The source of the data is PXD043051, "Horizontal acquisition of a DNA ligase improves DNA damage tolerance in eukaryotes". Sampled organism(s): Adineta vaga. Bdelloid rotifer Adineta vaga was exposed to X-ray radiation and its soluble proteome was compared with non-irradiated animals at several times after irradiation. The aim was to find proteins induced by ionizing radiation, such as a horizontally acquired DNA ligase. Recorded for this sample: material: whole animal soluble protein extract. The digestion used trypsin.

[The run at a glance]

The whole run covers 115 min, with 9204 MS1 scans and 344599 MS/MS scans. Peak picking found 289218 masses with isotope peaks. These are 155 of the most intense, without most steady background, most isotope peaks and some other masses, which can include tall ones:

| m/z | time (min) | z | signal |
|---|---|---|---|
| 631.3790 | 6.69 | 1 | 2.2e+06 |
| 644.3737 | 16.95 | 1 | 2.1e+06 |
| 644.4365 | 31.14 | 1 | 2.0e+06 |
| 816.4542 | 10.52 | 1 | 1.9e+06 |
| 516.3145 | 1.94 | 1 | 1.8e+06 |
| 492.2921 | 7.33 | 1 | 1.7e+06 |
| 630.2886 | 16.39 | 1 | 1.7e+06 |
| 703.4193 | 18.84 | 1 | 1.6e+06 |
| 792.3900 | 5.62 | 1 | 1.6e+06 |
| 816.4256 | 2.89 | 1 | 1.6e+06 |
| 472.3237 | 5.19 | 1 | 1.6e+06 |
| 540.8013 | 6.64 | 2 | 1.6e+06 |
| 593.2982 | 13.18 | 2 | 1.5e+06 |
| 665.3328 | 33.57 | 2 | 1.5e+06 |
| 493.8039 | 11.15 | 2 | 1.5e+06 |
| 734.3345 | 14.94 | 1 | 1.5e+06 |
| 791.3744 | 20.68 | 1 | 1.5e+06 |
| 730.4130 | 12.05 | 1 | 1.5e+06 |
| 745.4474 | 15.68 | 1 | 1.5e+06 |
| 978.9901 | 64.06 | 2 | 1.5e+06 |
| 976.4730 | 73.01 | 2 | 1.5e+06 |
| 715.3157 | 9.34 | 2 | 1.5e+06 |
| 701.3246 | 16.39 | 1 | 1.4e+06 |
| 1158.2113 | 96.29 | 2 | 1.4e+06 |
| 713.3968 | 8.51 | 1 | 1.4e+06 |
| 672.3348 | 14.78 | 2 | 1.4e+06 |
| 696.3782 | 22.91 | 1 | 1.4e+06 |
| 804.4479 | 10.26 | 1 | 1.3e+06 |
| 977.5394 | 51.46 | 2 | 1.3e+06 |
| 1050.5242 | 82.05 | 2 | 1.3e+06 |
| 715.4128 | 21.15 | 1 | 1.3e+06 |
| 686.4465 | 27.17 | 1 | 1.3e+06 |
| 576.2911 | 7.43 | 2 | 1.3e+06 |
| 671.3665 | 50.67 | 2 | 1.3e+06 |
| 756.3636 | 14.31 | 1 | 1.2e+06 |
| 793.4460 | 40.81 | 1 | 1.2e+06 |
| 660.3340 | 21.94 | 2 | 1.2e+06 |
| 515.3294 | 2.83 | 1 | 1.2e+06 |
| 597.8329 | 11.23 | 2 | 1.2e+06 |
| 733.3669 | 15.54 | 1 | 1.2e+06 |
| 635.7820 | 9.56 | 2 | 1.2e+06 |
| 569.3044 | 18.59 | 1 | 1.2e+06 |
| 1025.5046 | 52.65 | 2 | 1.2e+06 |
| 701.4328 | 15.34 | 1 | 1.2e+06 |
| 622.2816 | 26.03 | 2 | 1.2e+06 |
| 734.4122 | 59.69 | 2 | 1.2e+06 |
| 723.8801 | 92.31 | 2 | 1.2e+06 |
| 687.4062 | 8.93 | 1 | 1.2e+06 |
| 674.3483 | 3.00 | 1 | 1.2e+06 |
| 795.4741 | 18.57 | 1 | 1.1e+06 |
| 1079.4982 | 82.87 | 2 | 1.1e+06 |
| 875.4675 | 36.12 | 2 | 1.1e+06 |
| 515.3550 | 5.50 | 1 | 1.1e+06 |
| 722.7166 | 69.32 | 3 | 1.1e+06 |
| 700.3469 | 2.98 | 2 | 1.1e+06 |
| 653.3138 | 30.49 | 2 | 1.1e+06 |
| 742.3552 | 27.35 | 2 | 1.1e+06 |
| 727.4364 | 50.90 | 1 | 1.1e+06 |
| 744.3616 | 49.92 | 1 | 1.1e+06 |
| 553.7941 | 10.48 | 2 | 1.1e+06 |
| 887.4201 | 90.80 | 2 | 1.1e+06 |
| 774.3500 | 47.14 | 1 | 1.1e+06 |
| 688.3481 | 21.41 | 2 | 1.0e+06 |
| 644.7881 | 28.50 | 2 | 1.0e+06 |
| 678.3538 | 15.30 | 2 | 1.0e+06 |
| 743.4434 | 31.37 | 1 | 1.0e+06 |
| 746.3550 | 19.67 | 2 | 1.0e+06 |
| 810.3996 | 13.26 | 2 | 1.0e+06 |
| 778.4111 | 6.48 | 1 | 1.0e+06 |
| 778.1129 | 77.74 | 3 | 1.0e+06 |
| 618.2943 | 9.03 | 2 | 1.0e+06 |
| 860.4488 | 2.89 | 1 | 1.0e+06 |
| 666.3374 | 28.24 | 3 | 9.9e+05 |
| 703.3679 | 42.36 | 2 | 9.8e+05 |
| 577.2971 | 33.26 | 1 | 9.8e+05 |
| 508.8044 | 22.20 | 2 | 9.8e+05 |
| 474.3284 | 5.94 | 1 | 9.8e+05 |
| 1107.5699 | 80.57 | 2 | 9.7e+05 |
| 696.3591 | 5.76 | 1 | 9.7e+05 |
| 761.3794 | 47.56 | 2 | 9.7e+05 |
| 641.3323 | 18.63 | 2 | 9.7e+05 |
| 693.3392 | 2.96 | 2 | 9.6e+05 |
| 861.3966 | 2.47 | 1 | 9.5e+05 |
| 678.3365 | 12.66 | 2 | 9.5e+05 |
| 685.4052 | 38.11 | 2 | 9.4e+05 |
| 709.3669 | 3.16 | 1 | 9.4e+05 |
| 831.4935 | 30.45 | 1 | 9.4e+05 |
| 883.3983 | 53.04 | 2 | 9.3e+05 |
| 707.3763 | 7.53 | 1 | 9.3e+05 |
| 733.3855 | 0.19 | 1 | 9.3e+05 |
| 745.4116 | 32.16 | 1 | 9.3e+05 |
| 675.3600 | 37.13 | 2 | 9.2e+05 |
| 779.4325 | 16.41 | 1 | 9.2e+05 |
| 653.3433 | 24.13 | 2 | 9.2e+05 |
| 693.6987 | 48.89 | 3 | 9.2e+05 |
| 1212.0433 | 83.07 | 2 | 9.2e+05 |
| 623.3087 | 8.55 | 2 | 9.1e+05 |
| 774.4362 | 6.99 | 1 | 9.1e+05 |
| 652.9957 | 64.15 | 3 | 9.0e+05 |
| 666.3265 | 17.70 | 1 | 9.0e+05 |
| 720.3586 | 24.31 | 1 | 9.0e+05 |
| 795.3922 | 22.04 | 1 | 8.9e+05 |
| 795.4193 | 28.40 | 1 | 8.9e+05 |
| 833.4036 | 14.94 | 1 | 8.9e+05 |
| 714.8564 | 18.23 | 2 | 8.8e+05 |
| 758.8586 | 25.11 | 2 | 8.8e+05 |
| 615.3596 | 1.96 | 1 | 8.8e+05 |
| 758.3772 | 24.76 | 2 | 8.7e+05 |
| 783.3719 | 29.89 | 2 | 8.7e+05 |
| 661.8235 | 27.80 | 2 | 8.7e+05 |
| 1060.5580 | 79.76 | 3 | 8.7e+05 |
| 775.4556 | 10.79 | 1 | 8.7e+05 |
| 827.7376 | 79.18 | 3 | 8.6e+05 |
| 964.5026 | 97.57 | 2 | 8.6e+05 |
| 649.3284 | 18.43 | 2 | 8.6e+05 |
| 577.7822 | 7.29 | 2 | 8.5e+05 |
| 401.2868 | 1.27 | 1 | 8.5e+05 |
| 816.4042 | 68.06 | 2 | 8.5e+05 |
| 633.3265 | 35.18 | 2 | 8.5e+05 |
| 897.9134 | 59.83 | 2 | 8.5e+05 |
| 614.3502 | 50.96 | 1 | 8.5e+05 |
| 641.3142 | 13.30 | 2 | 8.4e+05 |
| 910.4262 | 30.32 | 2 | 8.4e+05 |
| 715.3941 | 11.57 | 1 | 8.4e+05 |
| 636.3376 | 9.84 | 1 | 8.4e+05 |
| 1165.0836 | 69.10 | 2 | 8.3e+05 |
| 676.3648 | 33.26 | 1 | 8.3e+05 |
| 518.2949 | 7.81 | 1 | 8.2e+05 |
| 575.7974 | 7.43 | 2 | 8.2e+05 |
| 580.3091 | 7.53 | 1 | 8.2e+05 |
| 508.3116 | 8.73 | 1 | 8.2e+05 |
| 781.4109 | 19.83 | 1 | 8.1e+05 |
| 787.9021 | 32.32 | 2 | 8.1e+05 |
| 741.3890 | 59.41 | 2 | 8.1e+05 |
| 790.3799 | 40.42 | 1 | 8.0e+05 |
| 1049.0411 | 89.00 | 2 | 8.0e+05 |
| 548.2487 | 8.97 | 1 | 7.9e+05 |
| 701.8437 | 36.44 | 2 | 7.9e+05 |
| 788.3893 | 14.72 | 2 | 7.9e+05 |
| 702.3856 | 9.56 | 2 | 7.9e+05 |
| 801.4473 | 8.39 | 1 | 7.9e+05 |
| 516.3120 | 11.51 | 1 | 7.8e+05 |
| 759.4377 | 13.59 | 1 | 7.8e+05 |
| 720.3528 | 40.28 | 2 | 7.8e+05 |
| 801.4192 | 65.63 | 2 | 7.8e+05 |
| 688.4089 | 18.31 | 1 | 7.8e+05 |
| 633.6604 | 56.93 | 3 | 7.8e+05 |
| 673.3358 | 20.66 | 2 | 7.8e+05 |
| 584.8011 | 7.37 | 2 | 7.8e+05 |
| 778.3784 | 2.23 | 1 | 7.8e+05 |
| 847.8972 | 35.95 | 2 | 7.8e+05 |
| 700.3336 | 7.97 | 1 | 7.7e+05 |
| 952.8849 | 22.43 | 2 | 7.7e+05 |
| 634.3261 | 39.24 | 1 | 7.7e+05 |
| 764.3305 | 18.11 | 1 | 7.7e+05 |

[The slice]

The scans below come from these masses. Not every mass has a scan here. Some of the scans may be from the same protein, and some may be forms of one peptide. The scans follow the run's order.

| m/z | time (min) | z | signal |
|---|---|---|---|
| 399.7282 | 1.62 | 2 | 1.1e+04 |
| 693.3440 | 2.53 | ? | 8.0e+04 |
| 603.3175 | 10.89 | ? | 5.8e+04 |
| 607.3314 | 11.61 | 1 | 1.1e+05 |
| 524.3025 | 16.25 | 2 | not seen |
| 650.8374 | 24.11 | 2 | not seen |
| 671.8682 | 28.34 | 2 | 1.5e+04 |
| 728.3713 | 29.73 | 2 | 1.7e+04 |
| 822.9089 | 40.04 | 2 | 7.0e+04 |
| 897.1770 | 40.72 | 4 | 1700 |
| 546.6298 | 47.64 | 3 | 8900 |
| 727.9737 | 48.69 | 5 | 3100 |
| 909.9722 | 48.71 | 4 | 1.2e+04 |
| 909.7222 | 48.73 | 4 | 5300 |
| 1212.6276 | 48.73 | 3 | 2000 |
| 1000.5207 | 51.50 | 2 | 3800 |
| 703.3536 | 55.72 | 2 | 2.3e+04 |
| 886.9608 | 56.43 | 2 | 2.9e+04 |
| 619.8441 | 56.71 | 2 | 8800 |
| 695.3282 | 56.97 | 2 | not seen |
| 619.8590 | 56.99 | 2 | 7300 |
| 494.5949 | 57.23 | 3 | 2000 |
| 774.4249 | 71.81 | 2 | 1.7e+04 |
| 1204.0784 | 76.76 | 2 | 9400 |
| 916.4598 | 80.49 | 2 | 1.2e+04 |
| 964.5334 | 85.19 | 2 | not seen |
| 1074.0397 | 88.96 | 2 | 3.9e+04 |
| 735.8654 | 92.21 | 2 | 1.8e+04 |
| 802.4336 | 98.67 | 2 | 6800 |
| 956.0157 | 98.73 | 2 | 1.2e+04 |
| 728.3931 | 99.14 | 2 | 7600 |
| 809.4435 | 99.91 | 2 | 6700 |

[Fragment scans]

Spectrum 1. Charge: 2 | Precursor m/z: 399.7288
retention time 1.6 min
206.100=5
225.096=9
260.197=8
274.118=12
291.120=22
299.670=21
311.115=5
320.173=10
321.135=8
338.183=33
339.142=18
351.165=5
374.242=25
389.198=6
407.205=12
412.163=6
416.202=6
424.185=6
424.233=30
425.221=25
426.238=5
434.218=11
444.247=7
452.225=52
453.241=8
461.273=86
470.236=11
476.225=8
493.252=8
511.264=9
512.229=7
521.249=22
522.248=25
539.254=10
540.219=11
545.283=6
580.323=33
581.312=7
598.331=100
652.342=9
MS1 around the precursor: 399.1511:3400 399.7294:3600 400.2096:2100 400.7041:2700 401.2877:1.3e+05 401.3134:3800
Labelled peaks: nothing assigned
Leading candidate: no peptide assigned

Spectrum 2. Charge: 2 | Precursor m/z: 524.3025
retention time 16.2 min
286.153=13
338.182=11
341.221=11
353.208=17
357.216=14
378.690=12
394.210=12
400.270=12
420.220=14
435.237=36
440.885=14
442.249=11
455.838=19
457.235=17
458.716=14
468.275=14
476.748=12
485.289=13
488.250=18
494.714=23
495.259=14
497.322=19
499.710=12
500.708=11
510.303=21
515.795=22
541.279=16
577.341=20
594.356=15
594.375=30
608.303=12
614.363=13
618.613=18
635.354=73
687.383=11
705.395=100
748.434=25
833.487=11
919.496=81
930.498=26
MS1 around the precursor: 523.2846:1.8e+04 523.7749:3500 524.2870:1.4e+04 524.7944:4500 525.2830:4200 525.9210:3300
Labelled peaks:
- y2 +YR, 338.182
- y3 +P, 435.237
- y5 +TV, 635.354
- y6 +L, 748.434
- y8 +GN, 919.496
- prec-NH3^2, 515.795
Leading candidate: KGNLTVPYR
Match confidence: 85%
Not ruled out: none found
Protein: Parafibromin (EDS130_LOCUS15593, A0A814BG82, Adineta ricciae)

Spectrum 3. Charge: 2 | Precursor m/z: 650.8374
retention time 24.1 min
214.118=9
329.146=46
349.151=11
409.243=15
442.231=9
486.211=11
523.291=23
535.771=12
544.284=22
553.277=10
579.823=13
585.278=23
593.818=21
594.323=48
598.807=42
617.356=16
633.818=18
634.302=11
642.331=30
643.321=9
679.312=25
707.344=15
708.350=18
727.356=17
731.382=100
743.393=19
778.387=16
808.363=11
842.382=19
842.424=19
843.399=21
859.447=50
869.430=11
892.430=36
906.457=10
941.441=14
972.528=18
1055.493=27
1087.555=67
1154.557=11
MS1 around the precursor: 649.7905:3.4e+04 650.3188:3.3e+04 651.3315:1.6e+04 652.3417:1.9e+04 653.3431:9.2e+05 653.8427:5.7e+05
Labelled peaks:
- y3 +YVK, 409.243
- y4 +N, 523.291
- y5 +A, 594.323
- y6 +H, 731.382
- y7 +Q, 859.447
- y8 +L, 972.528
- y9 +D, 1087.555
- y9^2, 544.284
- y10^2 +V, 593.818
- b2 +NV, 214.118
- b3 +D, 329.146
- b4 +L, 442.231
- b6 +QH, 707.344
- b7 +A, 778.387
- b8 +N, 892.430
- b9 +Y, 1055.493
- b10 +V, 1154.557
- y7-NH3, 842.424
- y9-NH3^2, 535.771
- prec-NH3^2, 642.331
- int(ANY), 349.151
- int(HANY), 486.211
Leading candidate: NVDLQHANYVK
Match confidence: 99%
Not ruled out: none found
Protein: Parafibromin (EDS130_LOCUS15593, A0A814BG82, Adineta ricciae)

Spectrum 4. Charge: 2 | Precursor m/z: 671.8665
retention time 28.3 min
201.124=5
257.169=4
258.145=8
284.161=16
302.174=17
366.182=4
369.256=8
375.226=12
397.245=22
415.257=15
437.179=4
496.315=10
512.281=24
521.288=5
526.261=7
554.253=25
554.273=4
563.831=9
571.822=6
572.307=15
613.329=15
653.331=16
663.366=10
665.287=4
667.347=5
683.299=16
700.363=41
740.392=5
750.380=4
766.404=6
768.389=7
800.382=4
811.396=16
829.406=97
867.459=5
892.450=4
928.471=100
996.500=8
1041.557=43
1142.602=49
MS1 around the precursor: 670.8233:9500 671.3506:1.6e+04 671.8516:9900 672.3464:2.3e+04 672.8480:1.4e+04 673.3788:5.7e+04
Labelled peaks:
- y3 +VEK, 375.226
- y4 +H, 512.281
- y5 +T, 613.329
- y6 +S, 700.363
- y7 +E, 829.406
- y8 +V, 928.471
- y9 +L, 1041.557
- y9^2, 521.288
- y10 +T, 1142.602
- b2 +SI, 201.124
- b3 +T, 302.174
- b4 +L, 415.257
- y2-H2O, 258.145
- y7-H2O, 811.396
- b3-H2O, 284.161
- b4-H2O, 397.245
- b5-H2O, 496.315
Leading candidate: SITLVESTHVEK
Match confidence: 99%
Not ruled out: none found
Protein: RRM domain-containing protein (KXQ929_LOCUS3697, A0A818LMR5, Adineta steineri)

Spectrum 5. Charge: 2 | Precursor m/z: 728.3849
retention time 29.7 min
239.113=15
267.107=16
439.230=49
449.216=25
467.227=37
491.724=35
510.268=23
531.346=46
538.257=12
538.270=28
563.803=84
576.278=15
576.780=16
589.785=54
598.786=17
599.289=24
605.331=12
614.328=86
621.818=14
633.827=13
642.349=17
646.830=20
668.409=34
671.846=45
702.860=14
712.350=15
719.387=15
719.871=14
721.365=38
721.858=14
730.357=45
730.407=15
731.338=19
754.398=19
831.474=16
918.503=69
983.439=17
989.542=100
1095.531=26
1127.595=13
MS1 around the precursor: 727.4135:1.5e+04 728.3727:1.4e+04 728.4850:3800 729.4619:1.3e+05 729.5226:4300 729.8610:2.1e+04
Labelled peaks:
- y5, 531.346
- y6 +H, 668.409
- y7 +Y, 831.474
- y8 +S, 918.503
- y9 +A, 989.542
- y10^2 +H, 563.803
- y11^2 +T, 614.328
- y12^2 +D, 671.846
- b4, 467.227
- b5 +A, 538.257
- b9^2, 491.724
- b10 +L, 1095.531
- b11^2 +T, 598.786
- y11-H2O^2, 605.331
- b4-H2O, 449.216
- b11-H2O^2, 589.785
- a4, 439.230
- a5, 510.268
- prec-H2O^2, 719.387
- prec-NH3^2, 719.871
- int(TH), 239.113
- b11^2 13C, 599.289
Leading candidate: IDTHASYHGLTLK
Match confidence: 99%
Not ruled out: none found
Protein: Parafibromin (EDS130_LOCUS15593, A0A814BG82, Adineta ricciae)

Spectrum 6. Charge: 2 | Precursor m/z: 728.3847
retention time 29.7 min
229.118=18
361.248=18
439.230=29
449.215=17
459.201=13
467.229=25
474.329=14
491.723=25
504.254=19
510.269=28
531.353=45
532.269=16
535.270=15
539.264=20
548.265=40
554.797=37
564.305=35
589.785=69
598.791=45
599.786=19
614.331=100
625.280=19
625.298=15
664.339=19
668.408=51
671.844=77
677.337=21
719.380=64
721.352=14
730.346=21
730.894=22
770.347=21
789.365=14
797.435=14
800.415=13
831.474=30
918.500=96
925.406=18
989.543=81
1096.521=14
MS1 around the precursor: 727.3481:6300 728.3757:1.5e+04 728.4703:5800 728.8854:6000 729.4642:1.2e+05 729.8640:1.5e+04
The same precursor as scan 5 and at about the same time. The peaks in common include scan 5's b11^2, y5, y6, y7, y8, y9, y11^2 and y12^2.
Labelled peaks:
- y3 +TLK, 361.248
- y4 +L, 474.329
- y5 +G, 531.353
- y6 +H, 668.408
- y7 +Y, 831.474
- y8 +S, 918.500
- y9 +A, 989.543
- y11^2 +TH, 614.331
- y12^2 +D, 671.844
- b2 +ID, 229.118
- b4 +TH, 467.229
- b6 +AS, 625.298
- b8 +YH, 925.406
- b9^2 +G, 491.723
- b10^2 +L, 548.265
- b11^2 +T, 598.791
- y10-H2O^2, 554.797
- b4-H2O, 449.215
- b7-H2O, 770.347
- b10-H2O^2, 539.264
- b11-H2O^2, 589.785
- a4, 439.230
- prec-H2O^2, 719.380
- int(HASY), 459.201
Leading candidate: IDTHASYHGLTLK
Match confidence: 99%
Not ruled out: none found
Protein: Parafibromin (EDS130_LOCUS15593, A0A814BG82, Adineta ricciae)

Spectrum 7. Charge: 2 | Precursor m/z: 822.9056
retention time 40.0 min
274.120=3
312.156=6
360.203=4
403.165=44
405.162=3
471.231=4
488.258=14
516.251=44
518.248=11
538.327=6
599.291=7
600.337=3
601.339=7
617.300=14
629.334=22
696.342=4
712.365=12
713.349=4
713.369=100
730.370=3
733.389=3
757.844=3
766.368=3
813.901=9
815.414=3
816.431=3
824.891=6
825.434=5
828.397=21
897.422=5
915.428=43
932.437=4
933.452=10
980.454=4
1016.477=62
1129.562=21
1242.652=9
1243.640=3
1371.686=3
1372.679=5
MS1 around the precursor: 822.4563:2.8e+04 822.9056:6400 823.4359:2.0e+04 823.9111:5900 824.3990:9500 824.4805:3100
Labelled peaks:
- y3 +NAR, 360.203
- y5 +GA, 488.258
- y7 +PQ, 713.369
- y8 +D, 828.397
- y9 +S, 915.428
- y10 +T, 1016.477
- y11 +L, 1129.562
- y12 +L, 1242.652
- y13 +E, 1371.686
- y14^2 +C(cam), 766.368
- b2 +IC(cam), 274.120
- b3 +E, 403.165
- b4 +L, 516.251
- b5 +L, 629.334
- b8 +TSD, 932.437
- y5-NH3, 471.231
- y6-NH3, 599.291
- y7-NH3, 696.342
- y9-H2O, 897.422
- y14-NH3^2, 757.844
- b6-H2O, 712.365
- a5, 601.339
- prec-H2O^2, 813.901
Leading candidate: IC(cam)ELLTSDPQGANAR
Match confidence: 75%
Not ruled out: none found

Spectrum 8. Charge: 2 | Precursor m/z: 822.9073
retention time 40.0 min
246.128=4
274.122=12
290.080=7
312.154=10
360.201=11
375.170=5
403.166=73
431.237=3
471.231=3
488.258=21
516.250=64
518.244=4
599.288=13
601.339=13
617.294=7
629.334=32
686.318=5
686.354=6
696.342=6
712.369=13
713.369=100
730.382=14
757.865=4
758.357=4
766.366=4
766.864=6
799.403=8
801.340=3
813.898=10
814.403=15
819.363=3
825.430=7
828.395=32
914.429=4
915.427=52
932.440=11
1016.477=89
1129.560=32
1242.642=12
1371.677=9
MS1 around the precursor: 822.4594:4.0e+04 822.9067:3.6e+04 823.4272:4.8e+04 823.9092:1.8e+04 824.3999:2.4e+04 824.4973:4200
Labelled peaks:
- y3 +NAR, 360.201
- y4 +A, 431.237
- y5 +G, 488.258
- y7 +PQ, 713.369
- y8 +D, 828.395
- y9 +S, 915.427
- y10 +T, 1016.477
- y11 +L, 1129.560
- y12 +L, 1242.642
- y13 +E, 1371.677
- y13^2, 686.354
- y14^2 +C(cam), 766.366
- b2 +IC(cam), 274.122
- b3 +E, 403.166
- b4 +L, 516.250
- b5 +L, 629.334
- b6 +T, 730.382
- b8 +SD, 932.440
- y5-NH3, 471.231
- y6-NH3, 599.288
- y7-NH3, 696.342
- b6-H2O, 712.369
- b7-H2O, 799.403
- b8-H2O, 914.429
- a2, 246.128
- a3, 375.170
- a5, 601.339
- prec-H2O^2, 813.898
- int(C(cam)E), 290.080
- y14^2 13C, 766.864
- prec-H2O^2 13C, 814.403
Leading candidate: IC(cam)ELLTSDPQGANAR
Match confidence: 75%
Not ruled out: none found

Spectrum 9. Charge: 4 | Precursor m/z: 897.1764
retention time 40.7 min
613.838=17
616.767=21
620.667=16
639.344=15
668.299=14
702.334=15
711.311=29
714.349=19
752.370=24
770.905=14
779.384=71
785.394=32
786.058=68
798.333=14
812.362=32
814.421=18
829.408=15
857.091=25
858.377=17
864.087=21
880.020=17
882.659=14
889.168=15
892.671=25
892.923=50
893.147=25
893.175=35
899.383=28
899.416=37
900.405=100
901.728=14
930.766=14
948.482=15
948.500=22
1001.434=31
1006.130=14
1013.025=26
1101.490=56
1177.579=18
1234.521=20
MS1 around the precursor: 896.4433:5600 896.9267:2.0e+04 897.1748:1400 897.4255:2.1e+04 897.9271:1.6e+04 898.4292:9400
Labelled peaks:
- y6, 711.311
- y7 +T, 812.362
- y8 +S, 899.383
- y10 +TT, 1101.490
- y11^2 +M, 616.767
- b18^2, 948.482
- b22^2, 1177.579
- b22^3, 785.394
- b11-H2O^2, 613.838
- prec-H2O^4, 892.671
- prec-NH3^4, 892.923
- prec-NH3^4 13C, 893.175
Leading candidate: IRPEHLSNPSIHSASPTAQDNTMTTSTAC(cam)AFDK
Match confidence: 60%
Not ruled out: none found
Protein: D-alanyl-D-alanine carboxypeptidase-like core domain-containing protein (EDS130_LOCUS11172, A0A814BNJ7, Adineta ricciae), if the peptide is right

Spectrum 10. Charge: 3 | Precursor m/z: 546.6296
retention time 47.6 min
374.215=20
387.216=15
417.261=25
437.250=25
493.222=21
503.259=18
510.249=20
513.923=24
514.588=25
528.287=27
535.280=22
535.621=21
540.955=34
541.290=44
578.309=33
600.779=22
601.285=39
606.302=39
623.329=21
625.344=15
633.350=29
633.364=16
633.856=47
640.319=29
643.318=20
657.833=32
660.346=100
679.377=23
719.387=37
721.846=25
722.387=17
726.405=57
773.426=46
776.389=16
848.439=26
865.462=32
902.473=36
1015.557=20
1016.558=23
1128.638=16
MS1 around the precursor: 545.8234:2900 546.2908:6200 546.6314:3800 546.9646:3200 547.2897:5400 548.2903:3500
Labelled peaks:
- y3 +NKR, 417.261
- y5 +DQ, 660.346
- y6 +L, 773.426
- y6^2, 387.216
- y7 +E, 902.473
- y8 +I, 1015.557
- y9 +L, 1128.638
- y10^2 +H, 633.350
- y12^2 +SV, 726.405
- b4, 510.249
- b5 +L, 623.329
- b7 +IE, 865.462
- y4-NH3, 528.287
- y5-NH3, 643.318
- prec-NH3^3, 540.955
- int(SVHL), 437.250
- prec-NH3^3 13C, 541.290
- y8 13C, 1016.558
Leading candidate: WSVHLIELDQNKR
Match confidence: 99%
Not ruled out: none found
Protein: Parafibromin (EDS130_LOCUS15593, A0A814BG82, Adineta ricciae)

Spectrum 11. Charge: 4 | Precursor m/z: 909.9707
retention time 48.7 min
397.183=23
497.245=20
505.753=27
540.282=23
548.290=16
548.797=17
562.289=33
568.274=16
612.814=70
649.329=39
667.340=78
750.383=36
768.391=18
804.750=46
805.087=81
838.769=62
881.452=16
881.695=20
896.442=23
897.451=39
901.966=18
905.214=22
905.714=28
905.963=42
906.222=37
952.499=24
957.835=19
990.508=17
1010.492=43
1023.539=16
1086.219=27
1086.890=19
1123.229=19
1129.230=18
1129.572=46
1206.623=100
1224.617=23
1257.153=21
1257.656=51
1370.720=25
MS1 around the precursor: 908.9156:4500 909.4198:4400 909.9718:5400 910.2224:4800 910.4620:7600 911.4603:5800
Labelled peaks:
- y22^2, 1129.572
- y24^2 +PG, 1206.623
- y24^3, 804.750
- y25^2 +T, 1257.153
- y27^2 +NI, 1370.720
- y29^3 +TQ, 990.508
- y30^3 +V, 1023.539
- y32^3 +TS, 1086.219
- y33^3 +E, 1129.230
- y34^4 +H, 881.452
- b5, 568.274
- b6 +V, 667.340
- b7 +T, 768.391
- b8 +Q, 896.442
- b9 +N, 1010.492
- b9^2, 505.753
- b10^2 +I, 562.289
- b11 +T, 1224.617
- b11^2, 612.814
- b18^2, 952.499
- b6-H2O, 649.329
- b7-H2O, 750.383
- b9-NH3^2, 497.245
- prec-H2O^4, 905.214
- int(PGQN), 397.183
- y24^3 13C, 805.087
- y34^4 13C, 881.695
- b8 13C, 897.451
- y25^2 13C, 1257.656
Leading candidate: LHETSVTQNITPGQNLLGHQDSAQPGIRPGDVAGK selected as M+1
Match confidence: 90%
Not ruled out: none found
Protein: Uncharacterized protein (EDS130_LOCUS7266, A0A813WBX6, Adineta ricciae)

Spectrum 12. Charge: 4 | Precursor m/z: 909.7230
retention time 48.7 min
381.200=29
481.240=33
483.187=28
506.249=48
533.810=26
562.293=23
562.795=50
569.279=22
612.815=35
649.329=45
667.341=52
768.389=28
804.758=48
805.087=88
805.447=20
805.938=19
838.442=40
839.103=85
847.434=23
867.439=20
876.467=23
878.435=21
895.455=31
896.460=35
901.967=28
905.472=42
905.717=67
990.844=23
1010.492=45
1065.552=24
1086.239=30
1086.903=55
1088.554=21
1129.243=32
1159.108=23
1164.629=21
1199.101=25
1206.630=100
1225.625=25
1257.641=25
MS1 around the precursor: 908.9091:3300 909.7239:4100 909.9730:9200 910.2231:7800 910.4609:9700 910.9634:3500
Labelled peaks:
- y11^2, 533.810
- y18^2, 895.455
- y21^2 +NLL, 1065.552
- y24^2 +PGQ, 1206.630
- y24^3, 804.758
- y25^3 +T, 838.442
- y32^3, 1086.239
- y33^3 +E, 1129.243
- b4, 481.240
- b6 +SV, 667.341
- b7 +T, 768.389
- b8 +Q, 896.460
- b9 +N, 1010.492
- b10^2 +I, 562.293
- b11^2 +T, 612.815
- b16^2, 867.439
- b6-H2O, 649.329
- b8-H2O, 878.435
- prec-NH3^4, 905.472
- y24^3 13C, 805.087
- prec-NH3^4 13C, 905.717
Leading candidate: LHETSVTQNITPGQNLLGHQDSAQPGIRPGDVAGK
Match confidence: 90%
Not ruled out: none found
Protein: Uncharacterized protein (EDS130_LOCUS7266, A0A813WBX6, Adineta ricciae)

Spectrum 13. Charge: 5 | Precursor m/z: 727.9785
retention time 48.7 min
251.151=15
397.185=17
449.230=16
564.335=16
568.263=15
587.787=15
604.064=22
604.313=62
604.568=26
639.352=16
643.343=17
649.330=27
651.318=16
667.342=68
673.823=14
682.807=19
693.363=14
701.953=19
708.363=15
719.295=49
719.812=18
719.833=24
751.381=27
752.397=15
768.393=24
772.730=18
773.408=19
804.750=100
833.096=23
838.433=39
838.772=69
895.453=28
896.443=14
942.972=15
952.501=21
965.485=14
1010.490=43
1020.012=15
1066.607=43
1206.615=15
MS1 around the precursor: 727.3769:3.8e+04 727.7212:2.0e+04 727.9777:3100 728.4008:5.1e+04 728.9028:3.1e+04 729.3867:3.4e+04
The same neutral mass as scan 12, at another charge and at about the same time. Recurring here: scan 12's b6, b7, b8, b9, y18^2, y24^2, y24^3 and y25^3.
Labelled peaks:
- y7, 643.343
- y11, 1066.607
- y18^2, 895.453
- y24^2, 1206.615
- y24^3, 804.750
- y25^3 +T, 838.433
- b2 +LH, 251.151
- b6, 667.342
- b7 +T, 768.393
- b8 +Q, 896.443
- b9 +N, 1010.490
- b18^2, 952.501
- b6-H2O, 649.330
- int(PGQN), 397.185
- y25^3 13C, 838.772
Leading candidate: LHETSVTQNITPGQNLLGHQDSAQPGIRPGDVAGK
Match confidence: 90%
Not ruled out: none found
Protein: Uncharacterized protein (EDS130_LOCUS7266, A0A813WBX6, Adineta ricciae)

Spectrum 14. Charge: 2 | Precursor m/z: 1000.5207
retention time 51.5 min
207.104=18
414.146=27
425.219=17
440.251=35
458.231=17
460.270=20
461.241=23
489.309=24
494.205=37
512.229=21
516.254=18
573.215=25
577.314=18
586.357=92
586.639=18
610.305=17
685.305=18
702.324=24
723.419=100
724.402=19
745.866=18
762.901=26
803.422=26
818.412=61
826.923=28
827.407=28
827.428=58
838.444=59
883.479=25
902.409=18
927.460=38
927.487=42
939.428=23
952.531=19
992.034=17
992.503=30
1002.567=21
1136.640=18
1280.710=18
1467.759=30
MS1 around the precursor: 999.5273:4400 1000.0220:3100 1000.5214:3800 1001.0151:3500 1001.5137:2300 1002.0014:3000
Labelled peaks:
- y4, 489.309
- y5 +P, 586.357
- y6 +H, 723.419
- y7 +D, 838.444
- y14, 1467.759
- y15^2 +G, 762.901
- y16^2 +Q, 826.923
- y17^2 +L, 883.479
- b18^2, 927.460
- y16-NH3^2, 818.412
- b4-H2O, 458.231
- b5-NH3, 516.254
- int(PDKV), 440.251
Leading candidate: FSLQGGMGSALLDHPDKVK
Match confidence: 50%
Not ruled out: FSIQGGMGSALLDHPDKVK, 50%
Mass alone cannot separate the I and L versions.
Protein: DUS-like FMN-binding domain-containing protein (XAT740_LOCUS33883, A0A815KIT8, Adineta ricciae)

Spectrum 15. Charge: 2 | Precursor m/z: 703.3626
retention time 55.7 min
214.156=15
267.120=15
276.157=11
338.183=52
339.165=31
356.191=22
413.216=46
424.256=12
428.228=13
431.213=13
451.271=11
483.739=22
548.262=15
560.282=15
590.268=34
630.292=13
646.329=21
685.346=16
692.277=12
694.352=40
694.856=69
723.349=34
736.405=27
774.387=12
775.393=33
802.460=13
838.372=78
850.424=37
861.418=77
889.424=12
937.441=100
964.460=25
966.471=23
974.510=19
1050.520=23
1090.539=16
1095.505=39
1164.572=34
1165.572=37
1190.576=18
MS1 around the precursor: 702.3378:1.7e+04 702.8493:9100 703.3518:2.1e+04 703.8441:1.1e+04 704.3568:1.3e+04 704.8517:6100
Labelled peaks:
- y6, 774.387
- y8 +YL, 1050.520
- y9 +N, 1164.572
- b3 +LQN, 356.191
- b7, 861.418
- b8 +I, 974.510
- b3-H2O, 338.183
- b3-NH3, 339.165
- a2, 214.156
- prec-H2O^2, 694.352
- prec-NH3^2, 694.856
- y9 13C, 1165.572
Leading candidate: LQNYLDNIEQR
Match confidence: 20%
Not ruled out: LQNLYDNIEQR, 10%
Two adjacent residues could be the other way round.
Protein: Peptidase M14 domain-containing protein (BJG266_LOCUS1913, A0A818HL31, Adineta steineri), if the peptide is right

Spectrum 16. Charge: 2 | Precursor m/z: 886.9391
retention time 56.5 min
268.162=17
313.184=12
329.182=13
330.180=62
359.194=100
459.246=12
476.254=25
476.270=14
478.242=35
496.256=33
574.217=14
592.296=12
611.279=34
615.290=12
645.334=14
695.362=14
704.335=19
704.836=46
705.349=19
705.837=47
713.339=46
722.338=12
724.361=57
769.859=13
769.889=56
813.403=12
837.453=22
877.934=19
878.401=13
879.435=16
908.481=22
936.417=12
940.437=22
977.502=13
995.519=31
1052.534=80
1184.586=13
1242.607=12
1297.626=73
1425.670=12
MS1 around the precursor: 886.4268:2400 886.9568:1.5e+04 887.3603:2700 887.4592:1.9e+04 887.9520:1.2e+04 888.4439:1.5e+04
Labelled peaks:
- y3 +PDK, 359.194
- y4 +H, 496.256
- y5 +D, 611.279
- y6 +L, 724.361
- y7 +L, 837.453
- y8 +A, 908.481
- y9 +S, 995.519
- y10 +G, 1052.534
- y11^2 +M, 592.296
- y13 +GG, 1297.626
- y14 +Q, 1425.670
- y14^2, 713.339
- y15^2 +L, 769.889
- y16^2 +S, 813.403
- b4, 476.254
- b10, 936.417
- y4-H2O, 478.242
- y9-H2O, 977.502
- y14-H2O^2, 704.335
- y14-NH3^2, 704.836
- b3-H2O, 330.180
- prec-H2O^2, 877.934
- int(SLQ), 329.182
Leading candidate: FSLQGGMGSALLDHPDK
Match confidence: 50%
Not ruled out: FSIQGGMGSALLDHPDK, 50%
Mass alone cannot separate the I and L versions.
Protein: DUS-like FMN-binding domain-containing protein (XAT740_LOCUS33883, A0A815KIT8, Adineta ricciae)

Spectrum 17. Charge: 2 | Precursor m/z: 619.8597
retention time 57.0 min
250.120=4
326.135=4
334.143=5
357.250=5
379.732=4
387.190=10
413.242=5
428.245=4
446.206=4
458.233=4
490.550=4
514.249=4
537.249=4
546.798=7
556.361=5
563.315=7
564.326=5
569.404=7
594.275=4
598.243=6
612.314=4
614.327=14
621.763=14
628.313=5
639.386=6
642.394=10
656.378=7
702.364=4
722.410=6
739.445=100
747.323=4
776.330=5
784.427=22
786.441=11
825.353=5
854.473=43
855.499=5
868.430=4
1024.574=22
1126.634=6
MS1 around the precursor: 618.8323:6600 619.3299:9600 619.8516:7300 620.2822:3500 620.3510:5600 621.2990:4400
Labelled peaks:
- y6, 642.394
- y7 +P, 739.445
- y8 +D, 854.473
- y10 +GL, 1024.574
- y11^2 +T, 563.315
- y7-NH3, 722.410
- int(TGLD), 387.190
Leading candidate: ITGLDPSGPLLR
Match confidence: 90%
Not ruled out: none found
Protein: Lipase domain-containing protein (EDS130_LOCUS23470, A0A814TWV9, Adineta ricciae)

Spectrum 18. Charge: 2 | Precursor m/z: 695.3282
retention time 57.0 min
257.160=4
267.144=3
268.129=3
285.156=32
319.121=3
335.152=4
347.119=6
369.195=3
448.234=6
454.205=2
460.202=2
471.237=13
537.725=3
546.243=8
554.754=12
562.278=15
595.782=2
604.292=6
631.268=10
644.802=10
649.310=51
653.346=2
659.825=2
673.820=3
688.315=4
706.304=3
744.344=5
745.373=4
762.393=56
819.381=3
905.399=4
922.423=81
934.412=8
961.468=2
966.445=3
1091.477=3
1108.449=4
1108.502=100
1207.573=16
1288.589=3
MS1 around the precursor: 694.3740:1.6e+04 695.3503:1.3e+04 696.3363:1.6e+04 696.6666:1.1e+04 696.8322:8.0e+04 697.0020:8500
Labelled peaks:
- y6, 706.304
- y7 +I, 819.381
- y8 +D, 934.412
- b3-H2O, 268.129
Leading candidate: DVAGIDINMGC(cam)PK
Match confidence: 70%
Not ruled out: none found
Protein: DUS-like FMN-binding domain-containing protein (XAT740_LOCUS33883, A0A815KIT8, Adineta ricciae), if the peptide is right

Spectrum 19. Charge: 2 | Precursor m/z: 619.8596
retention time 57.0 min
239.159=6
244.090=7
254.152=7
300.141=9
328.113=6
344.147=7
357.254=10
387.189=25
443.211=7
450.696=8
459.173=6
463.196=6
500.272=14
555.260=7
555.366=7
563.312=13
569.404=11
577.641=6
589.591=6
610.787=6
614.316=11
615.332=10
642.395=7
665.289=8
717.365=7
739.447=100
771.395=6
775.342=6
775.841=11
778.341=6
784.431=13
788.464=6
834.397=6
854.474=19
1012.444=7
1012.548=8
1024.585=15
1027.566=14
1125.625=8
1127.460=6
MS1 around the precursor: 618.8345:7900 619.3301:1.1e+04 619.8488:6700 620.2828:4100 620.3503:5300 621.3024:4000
The same precursor as scan 17 and at about the same time. Shared peaks include that scan's y6, y7, y8, y10 and y11^2.
Labelled peaks:
- y5, 555.366
- y6 +S, 642.395
- y7 +P, 739.447
- y8 +D, 854.474
- y10 +GL, 1024.585
- y11 +T, 1125.625
- y11^2, 563.312
- b5, 500.272
- b3-H2O, 254.152
- int(TGLD), 387.189
Leading candidate: ITGLDPSGPLLR
Match confidence: 99%
Not ruled out: none found
Protein: Lipase domain-containing protein (EDS130_LOCUS23470, A0A814TWV9, Adineta ricciae)

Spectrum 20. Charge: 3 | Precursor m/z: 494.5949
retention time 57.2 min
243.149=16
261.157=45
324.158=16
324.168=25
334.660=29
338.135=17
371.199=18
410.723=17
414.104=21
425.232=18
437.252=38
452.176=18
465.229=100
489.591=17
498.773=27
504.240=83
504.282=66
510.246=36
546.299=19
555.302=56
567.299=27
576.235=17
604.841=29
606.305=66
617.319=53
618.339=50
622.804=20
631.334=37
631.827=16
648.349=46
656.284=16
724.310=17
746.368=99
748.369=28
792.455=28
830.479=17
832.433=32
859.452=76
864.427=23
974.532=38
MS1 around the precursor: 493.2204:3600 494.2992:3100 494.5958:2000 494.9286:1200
Relative to scan 10, this peptide measures about 156.10 Da lighter. Shared peaks include that scan's b4. Shifted by that mass: that scan's y3 to 261.157 (y2 here), y5 to 504.240 (y4 here), y6 to 617.319 (y5 here), y7 to 746.368 (y6 here), y8 to 859.452 (y7 here).
Labelled peaks:
- y2 +NK, 261.157
- y4 +DQ, 504.240
- y5 +L, 617.319
- y6 +E, 746.368
- y7 +I, 859.452
- y9^2 +HL, 555.302
- y10^2 +V, 604.841
- y11^2 +S, 648.349
- b4, 510.246
- y9-H2O^2, 546.299
- int(SVH), 324.168
- int(SVHL), 437.252
Leading candidate: WSVHLIELDQNK
Match confidence: 99%
Not ruled out: none found
Protein: Parafibromin (EDS130_LOCUS15593, A0A814BG82, Adineta ricciae)

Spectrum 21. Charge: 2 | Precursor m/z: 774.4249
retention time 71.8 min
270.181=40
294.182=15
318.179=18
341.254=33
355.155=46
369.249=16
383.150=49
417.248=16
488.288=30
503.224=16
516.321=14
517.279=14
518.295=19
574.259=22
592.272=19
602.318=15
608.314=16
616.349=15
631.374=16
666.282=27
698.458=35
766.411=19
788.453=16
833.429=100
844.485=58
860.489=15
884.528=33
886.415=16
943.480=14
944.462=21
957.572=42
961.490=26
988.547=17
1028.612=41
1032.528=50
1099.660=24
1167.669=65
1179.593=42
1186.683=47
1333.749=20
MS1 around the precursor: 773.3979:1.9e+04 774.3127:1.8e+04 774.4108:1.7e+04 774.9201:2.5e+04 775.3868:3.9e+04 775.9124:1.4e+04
Labelled peaks:
- y2 +FK, 294.182
- y4 +WQ, 608.314
- y7 +GPA, 833.429
- y8 +Q, 961.490
- y9 +A, 1032.528
- y10 +F, 1179.593
- b3 +VVA, 270.181
- b4 +V, 369.249
- b5 +F, 516.321
- y8-NH3, 944.462
- a4, 341.254
- int(AVF), 318.179
- int(VAVF), 417.248
Leading candidate: VVAVFAQGPAWQFK
Match confidence: 99%
Not ruled out: none found
Protein: Parafibromin (EDS130_LOCUS15593, A0A814BG82, Adineta ricciae)
Another precursor seems to contribute: MGGHPWWPSLIIR [z=2] - b4 383.150, b6 666.282, y6 698.458, y7 884.528, y9 1167.669

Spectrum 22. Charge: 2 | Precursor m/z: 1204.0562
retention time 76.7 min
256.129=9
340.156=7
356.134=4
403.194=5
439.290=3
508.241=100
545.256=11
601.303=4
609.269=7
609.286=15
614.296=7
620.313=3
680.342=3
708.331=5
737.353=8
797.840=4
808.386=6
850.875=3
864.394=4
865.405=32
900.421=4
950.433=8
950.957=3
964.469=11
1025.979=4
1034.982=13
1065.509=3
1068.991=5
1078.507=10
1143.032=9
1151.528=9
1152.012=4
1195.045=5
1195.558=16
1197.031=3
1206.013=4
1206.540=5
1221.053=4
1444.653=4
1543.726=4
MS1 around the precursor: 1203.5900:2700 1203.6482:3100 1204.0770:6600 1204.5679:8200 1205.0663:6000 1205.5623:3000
Labelled peaks:
- y3 +SFS, 340.156
- y5 +PA, 508.241
- y6 +T, 609.286
- y8 +GA, 737.353
- y9 +A, 808.386
- y10 +G, 865.405
- y11 +V, 964.469
- b5, 545.256
- b9, 1151.528
- b15^2, 864.394
- b17^2 +AT, 950.433
- b19-NH3^2, 1025.979
- b20-H2O^2, 1068.991
- b21-NH3^2, 1143.032
- prec-H2O^2, 1195.045
- int(PAS), 256.129
Leading candidate: TVQSEPWHWEYVGAGATPASFS
Match confidence: 90%
Not ruled out: none found
Protein: D-alanyl-D-alanine carboxypeptidase-like core domain-containing protein (EDS130_LOCUS11172, A0A814BNJ7, Adineta ricciae)

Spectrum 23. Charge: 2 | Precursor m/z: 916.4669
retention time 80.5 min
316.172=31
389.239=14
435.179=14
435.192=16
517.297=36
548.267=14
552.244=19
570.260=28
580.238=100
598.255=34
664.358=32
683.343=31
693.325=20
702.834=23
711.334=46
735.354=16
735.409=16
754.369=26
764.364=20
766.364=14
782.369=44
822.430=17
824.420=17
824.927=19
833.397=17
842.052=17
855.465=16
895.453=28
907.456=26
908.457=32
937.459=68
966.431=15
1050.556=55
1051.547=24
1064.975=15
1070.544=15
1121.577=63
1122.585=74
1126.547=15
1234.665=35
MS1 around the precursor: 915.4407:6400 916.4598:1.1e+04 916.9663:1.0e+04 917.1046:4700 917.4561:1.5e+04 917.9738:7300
Labelled peaks:
- y3 +LEK, 389.239
- y4 +Q, 517.297
- y5 +F, 664.358
- y6 +A, 735.409
- y7 +S, 822.430
- y8 +D, 937.459
- y9 +L, 1050.556
- y10 +A, 1121.577
- y11 +L, 1234.665
- y14^2 +YSY, 824.420
- b4, 435.192
- b5 +Y, 598.255
- b6 +L, 711.334
- b7 +A, 782.369
- b8 +L, 895.453
- b5-H2O, 580.238
- b6-H2O, 693.325
- b7-H2O, 764.364
- a6, 683.343
- prec-H2O^2, 907.456
- y14^2 13C, 824.927
- y10 13C, 1122.585
Leading candidate: SPYSYLALDSAFQLEK
Match confidence: 99%
Not ruled out: none found
Protein: Glutathione S-transferase kappa (EDS130_LOCUS3396, A0A814ULS9, Adineta ricciae)

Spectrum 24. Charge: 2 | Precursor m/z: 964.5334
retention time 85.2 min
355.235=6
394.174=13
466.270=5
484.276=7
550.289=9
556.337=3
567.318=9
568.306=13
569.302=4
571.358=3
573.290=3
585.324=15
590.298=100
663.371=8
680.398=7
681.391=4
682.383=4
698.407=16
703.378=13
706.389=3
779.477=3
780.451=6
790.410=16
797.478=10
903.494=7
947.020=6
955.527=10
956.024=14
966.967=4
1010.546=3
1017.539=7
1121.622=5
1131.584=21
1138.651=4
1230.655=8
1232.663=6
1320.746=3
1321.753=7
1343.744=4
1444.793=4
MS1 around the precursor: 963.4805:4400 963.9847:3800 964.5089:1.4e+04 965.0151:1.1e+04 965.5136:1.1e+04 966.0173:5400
Labelled peaks:
- y3 +SC(cam)K, 394.174
- y5 +PV, 590.298
- y6 +I, 703.378
- y7 +S, 790.410
- y8 +L, 903.494
- y9 +N, 1017.539
- y10 +N, 1131.584
- y11 +V, 1230.655
- y12 +L, 1343.744
- y13 +T, 1444.793
- b3 +QIL, 355.235
- b4 +E, 484.276
- b5 +T, 585.324
- b6 +L, 698.407
- b7 +V, 797.478
- b10 +NNL, 1138.651
- y12-H2O^2, 663.371
- b4-H2O, 466.270
- b5-H2O, 567.318
- b5-NH3, 568.306
- b6-H2O, 680.398
- b6-NH3, 681.391
- b7-H2O, 779.477
- b7-NH3, 780.451
- b10-NH3, 1121.622
- b12-H2O, 1320.746
- b12-NH3, 1321.753
- prec-H2O^2, 955.527
- prec-NH3^2, 956.024
Leading candidate: QILETLVNNLSIPVSC(cam)K
Match confidence: 99%
Not ruled out: none found
Protein: DUS-like FMN-binding domain-containing protein (XAT740_LOCUS33883, A0A815KIT8, Adineta ricciae)

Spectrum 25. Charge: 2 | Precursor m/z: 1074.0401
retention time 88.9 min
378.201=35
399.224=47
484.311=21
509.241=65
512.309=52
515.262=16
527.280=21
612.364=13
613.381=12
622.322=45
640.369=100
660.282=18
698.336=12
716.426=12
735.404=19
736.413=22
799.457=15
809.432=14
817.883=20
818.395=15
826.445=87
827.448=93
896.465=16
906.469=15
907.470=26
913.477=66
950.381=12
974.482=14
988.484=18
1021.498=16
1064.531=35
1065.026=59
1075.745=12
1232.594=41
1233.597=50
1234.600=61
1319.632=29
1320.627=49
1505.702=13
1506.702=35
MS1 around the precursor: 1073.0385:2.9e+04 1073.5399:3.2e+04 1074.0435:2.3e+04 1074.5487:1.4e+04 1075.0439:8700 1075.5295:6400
Labelled peaks: nothing assigned
Leading candidate: unassigned
Some peaks fit a peptide that may have been co-isolated: GILDLQWSPNDGNLLMSSGK [z=2] - y4 378.201, b4 399.224, y5 509.241, b5 512.309, y6 622.322, b6 640.369, y7 735.404, b7 826.445, y9 906.469, b8 913.477, y10 1021.498, y12 1232.594, y13 1319.632, y14 1505.702

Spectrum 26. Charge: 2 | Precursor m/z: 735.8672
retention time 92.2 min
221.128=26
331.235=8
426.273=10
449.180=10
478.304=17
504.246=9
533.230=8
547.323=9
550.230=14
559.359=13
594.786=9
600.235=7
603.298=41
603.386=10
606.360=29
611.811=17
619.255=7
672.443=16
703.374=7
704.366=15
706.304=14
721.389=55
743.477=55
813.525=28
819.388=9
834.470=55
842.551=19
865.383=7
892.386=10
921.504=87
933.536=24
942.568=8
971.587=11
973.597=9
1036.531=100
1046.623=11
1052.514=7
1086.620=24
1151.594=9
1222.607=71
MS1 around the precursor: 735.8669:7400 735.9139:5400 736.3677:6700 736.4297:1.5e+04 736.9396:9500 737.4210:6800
Labelled peaks:
- y3 +IAK, 331.235
- y4 +F, 478.304
- y5 +Q, 606.360
- y6 +D, 721.389
- y7 +L, 834.470
- y8 +S, 921.504
- y9 +D, 1036.531
- y10 +W, 1222.607
- y10^2, 611.811
- b4, 550.230
- b7 +SLD, 865.383
- y6-H2O, 703.374
- y6-NH3, 704.366
- y10-NH3^2, 603.298
- b5-H2O, 619.255
- a2, 221.128
- int(FWD), 449.180
- int(LDQF), 504.246
Leading candidate: TFWDSLDQFIAK
Match confidence: 99%
Not ruled out: none found
Protein: Parafibromin (EDS130_LOCUS15593, A0A814BG82, Adineta ricciae)

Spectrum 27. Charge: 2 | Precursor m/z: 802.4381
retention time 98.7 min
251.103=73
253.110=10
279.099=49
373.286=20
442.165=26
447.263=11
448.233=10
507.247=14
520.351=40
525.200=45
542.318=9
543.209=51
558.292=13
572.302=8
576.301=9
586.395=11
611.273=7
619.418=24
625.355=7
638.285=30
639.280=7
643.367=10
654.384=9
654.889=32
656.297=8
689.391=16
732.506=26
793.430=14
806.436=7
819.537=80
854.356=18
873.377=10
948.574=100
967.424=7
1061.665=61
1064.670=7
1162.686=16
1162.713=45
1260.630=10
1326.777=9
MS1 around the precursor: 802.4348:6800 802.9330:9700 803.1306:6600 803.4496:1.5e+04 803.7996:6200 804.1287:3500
Labelled peaks:
- y3 +LLK, 373.286
- y4 +F, 520.351
- y5 +V, 619.418
- y6 +I, 732.506
- y7 +S, 819.537
- y8 +E, 948.574
- y9 +L, 1061.665
- y10 +T, 1162.713
- b2 +DY, 279.099
- b3 +Y, 442.165
- b4 +T, 543.209
- b5 +L, 656.297
- y11-H2O^2, 654.384
- y11-NH3^2, 654.889
- b4-H2O, 525.200
- b5-H2O, 638.285
- b7-H2O, 854.356
- a2, 251.103
- prec-H2O^2, 793.430
- int(SIVF), 447.263
- int(YTLE), 507.247
Leading candidate: DYYTLESIVFLLK
Match confidence: 99%
Not ruled out: none found
Protein: Parafibromin (EDS130_LOCUS15593, A0A814BG82, Adineta ricciae)

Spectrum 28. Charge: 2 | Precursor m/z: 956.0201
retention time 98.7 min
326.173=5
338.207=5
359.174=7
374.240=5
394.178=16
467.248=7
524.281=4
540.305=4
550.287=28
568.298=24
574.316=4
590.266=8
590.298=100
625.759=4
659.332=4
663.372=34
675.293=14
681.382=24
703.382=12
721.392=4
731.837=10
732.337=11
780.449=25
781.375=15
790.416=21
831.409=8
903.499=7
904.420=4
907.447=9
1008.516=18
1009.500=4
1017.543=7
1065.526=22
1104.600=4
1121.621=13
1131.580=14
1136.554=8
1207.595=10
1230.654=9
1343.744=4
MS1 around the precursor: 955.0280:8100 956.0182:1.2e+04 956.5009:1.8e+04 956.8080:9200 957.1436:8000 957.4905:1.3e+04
Compared with scan 24, the neutral mass is about 17.03 Da lighter. Shared peaks include scan 24's y5, y6, y7, y8, y9, y10, y11 and y12. Shifted by that mass: that scan's b3 to 338.207, b4 to 467.248, b5 to 568.298, b6 to 681.382, b7 to 780.449.
Labelled peaks:
- y3 +SC(cam)K, 394.178
- y5 +PV, 590.298
- y6 +I, 703.382
- y7 +S, 790.416
- y8 +L, 903.499
- y9 +N, 1017.543
- y10 +N, 1131.580
- y11 +V, 1230.654
- y12 +L, 1343.744
- b3 +(pyro)-QIL, 338.207
- b4 +E, 467.248
- b5 +T, 568.298
- b6 +L, 681.382
- b7 +V, 780.449
- b10 +NNL, 1121.621
- b5-H2O, 550.287
- b6-H2O, 663.372
- b10-NH3, 1104.600
- a5, 540.305
Leading candidate: (pyro)-QILETLVNNLSIPVSC(cam)K
Match confidence: 99%
Not ruled out: none found
Protein: DUS-like FMN-binding domain-containing protein (XAT740_LOCUS33883, A0A815KIT8, Adineta ricciae)

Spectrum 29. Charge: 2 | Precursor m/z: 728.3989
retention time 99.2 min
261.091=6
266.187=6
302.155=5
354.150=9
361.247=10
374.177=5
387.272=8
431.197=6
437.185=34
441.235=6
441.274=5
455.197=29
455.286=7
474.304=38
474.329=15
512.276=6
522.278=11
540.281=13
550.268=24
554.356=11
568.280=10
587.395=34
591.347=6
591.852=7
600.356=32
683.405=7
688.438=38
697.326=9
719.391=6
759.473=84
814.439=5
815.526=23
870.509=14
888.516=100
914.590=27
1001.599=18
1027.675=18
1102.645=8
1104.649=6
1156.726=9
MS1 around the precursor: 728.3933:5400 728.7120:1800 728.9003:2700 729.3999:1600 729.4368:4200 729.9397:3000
Labelled peaks:
- y3 +LVR, 387.272
- y4 +S, 474.304
- y5 +L, 587.395
- y6 +T, 688.438
- y7 +A, 759.473
- y8 +E, 888.516
- y9 +I, 1001.599
- y10 +T, 1102.645
- y11^2 +P, 600.356
- b3 +C(pyrocam)LP, 354.150
- b4 +T, 455.197
- b5 +I, 568.280
- b6 +E, 697.326
- y8-H2O, 870.509
- y11-H2O^2, 591.347
- b4-H2O, 437.185
- b5-H2O, 550.268
- prec-H2O^2, 719.391
- int(PTIE), 441.235
- int(PTIEA), 512.276
- y11-H2O^2 13C, 591.852
Leading candidate: C(pyrocam)LPTIEATLSLVR
Match confidence: 35%
Not ruled out: C(pyrocam)LPTLEATISLVR, 35%
Mass alone cannot separate the I and L versions.
Protein: DUS-like FMN-binding domain-containing protein (XAT740_LOCUS33883, A0A815KIT8, Adineta ricciae), if the peptide is right

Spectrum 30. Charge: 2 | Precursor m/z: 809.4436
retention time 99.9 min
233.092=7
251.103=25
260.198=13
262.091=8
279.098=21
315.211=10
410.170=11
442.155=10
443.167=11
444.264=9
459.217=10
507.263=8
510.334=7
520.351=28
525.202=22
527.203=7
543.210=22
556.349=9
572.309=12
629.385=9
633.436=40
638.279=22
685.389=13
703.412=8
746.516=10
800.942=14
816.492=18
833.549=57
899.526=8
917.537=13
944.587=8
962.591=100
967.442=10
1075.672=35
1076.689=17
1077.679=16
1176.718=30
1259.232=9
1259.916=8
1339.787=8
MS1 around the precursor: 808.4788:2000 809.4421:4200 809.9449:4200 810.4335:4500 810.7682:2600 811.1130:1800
Labelled peaks: nothing assigned
Leading candidate: none found

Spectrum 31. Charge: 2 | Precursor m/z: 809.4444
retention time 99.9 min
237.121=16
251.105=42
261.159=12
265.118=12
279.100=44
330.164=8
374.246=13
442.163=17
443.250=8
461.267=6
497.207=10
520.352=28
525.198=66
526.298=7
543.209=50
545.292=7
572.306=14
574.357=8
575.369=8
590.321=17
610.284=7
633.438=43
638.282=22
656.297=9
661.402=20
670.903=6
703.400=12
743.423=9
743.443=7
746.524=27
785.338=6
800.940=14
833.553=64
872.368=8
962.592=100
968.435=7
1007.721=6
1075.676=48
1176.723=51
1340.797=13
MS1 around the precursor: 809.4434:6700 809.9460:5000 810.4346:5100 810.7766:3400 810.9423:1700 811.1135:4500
Labelled peaks: nothing assigned
Leading candidate: unassigned

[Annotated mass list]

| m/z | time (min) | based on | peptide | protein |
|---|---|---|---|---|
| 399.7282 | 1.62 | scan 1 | unknown | - |
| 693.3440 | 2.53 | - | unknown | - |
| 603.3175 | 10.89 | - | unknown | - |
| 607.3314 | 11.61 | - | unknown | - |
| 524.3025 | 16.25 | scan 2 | KGNLTVPYR | Parafibromin (A0A814BG82) |
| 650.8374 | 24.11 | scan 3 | NVDLQHANYVK | Parafibromin (A0A814BG82) |
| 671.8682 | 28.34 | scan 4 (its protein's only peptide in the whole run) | SITLVESTHVEK | RRM domain-containing protein (A0A818LMR5) (rests on one peptide) |
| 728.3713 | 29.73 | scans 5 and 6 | IDTHASYHGLTLK | Parafibromin (A0A814BG82) |
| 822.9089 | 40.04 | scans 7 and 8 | IC(cam)ELLTSDPQGANAR (uncertain) | - |
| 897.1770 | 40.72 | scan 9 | IRPEHLSNPSIHSASPTAQDNTMTTSTAC(cam)AFDK (uncertain) | D-alanyl-D-alanine carboxypeptidase-like core domain-containing protein (A0A814BNJ7), if the peptide is right |
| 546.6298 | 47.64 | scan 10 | WSVHLIELDQNKR | Parafibromin (A0A814BG82) |
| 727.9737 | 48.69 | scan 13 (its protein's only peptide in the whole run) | LHETSVTQNITPGQNLLGHQDSAQPGIRPGDVAGK | Uncharacterized protein (A0A813WBX6) (rests on one peptide) |
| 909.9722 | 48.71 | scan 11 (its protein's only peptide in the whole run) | LHETSVTQNITPGQNLLGHQDSAQPGIRPGDVAGK selected as M+1 | Uncharacterized protein (A0A813WBX6) (rests on one peptide) |
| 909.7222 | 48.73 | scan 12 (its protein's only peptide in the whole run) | LHETSVTQNITPGQNLLGHQDSAQPGIRPGDVAGK | Uncharacterized protein (A0A813WBX6) (rests on one peptide) |
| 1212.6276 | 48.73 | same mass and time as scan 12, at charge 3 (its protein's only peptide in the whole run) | LHETSVTQNITPGQNLLGHQDSAQPGIRPGDVAGK | Uncharacterized protein (A0A813WBX6) (rests on one peptide) |
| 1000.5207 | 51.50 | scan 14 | FSLQGGMGSALLDHPDKVK (I or L uncertain) | DUS-like FMN-binding domain-containing protein (A0A815KIT8) |
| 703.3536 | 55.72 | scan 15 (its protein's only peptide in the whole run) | LQNYLDNIEQR (only a guess) | Peptidase M14 domain-containing protein (A0A818HL31), if the peptide is right (rests on one peptide) |
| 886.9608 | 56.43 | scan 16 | FSLQGGMGSALLDHPDK (I or L uncertain) | DUS-like FMN-binding domain-containing protein (A0A815KIT8) |
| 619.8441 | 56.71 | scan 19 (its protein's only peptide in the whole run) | ITGLDPSGPLLR | Lipase domain-containing protein (A0A814TWV9) (rests on one peptide) |
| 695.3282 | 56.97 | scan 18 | DVAGIDINMGC(cam)PK (uncertain) | DUS-like FMN-binding domain-containing protein (A0A815KIT8), if the peptide is right |
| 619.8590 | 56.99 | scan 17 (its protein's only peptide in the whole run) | ITGLDPSGPLLR | Lipase domain-containing protein (A0A814TWV9) (rests on one peptide) |
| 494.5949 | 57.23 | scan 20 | WSVHLIELDQNK | Parafibromin (A0A814BG82) |
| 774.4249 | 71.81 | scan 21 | VVAVFAQGPAWQFK | Parafibromin (A0A814BG82) |
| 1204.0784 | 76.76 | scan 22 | TVQSEPWHWEYVGAGATPASFS | D-alanyl-D-alanine carboxypeptidase-like core domain-containing protein (A0A814BNJ7) |
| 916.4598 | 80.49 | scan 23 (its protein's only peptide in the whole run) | SPYSYLALDSAFQLEK | Glutathione S-transferase kappa (A0A814ULS9) (rests on one peptide) |
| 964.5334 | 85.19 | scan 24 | QILETLVNNLSIPVSC(cam)K | DUS-like FMN-binding domain-containing protein (A0A815KIT8) |
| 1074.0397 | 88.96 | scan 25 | unknown | - |
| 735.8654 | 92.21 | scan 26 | TFWDSLDQFIAK | Parafibromin (A0A814BG82) |
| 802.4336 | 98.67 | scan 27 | DYYTLESIVFLLK | Parafibromin (A0A814BG82) |
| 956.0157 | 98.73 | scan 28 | (pyro)-QILETLVNNLSIPVSC(cam)K | DUS-like FMN-binding domain-containing protein (A0A815KIT8) |
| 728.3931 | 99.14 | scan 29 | C(pyrocam)LPTIEATLSLVR (only a guess) | DUS-like FMN-binding domain-containing protein (A0A815KIT8), if the peptide is right |
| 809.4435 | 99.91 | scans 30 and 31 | unknown | - |

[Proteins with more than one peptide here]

- Scans 2, 3, 5, 6, 10, 20, 21, 26 and 27: 8 peptides of Parafibromin (EDS130_LOCUS15593, A0A814BG82, Adineta ricciae). These scans cover residues 53-76, 305-317, 411-419, 436-449, 483-495 and 504-515 of its 522 residues.
- Scans 14, 16, 24 and 28: 3 peptides of DUS-like FMN-binding domain-containing protein (XAT740_LOCUS33883, A0A815KIT8, Adineta ricciae). These scans cover residues 134-169 of its 476 residues. Scans 18 and 29 may belong here too.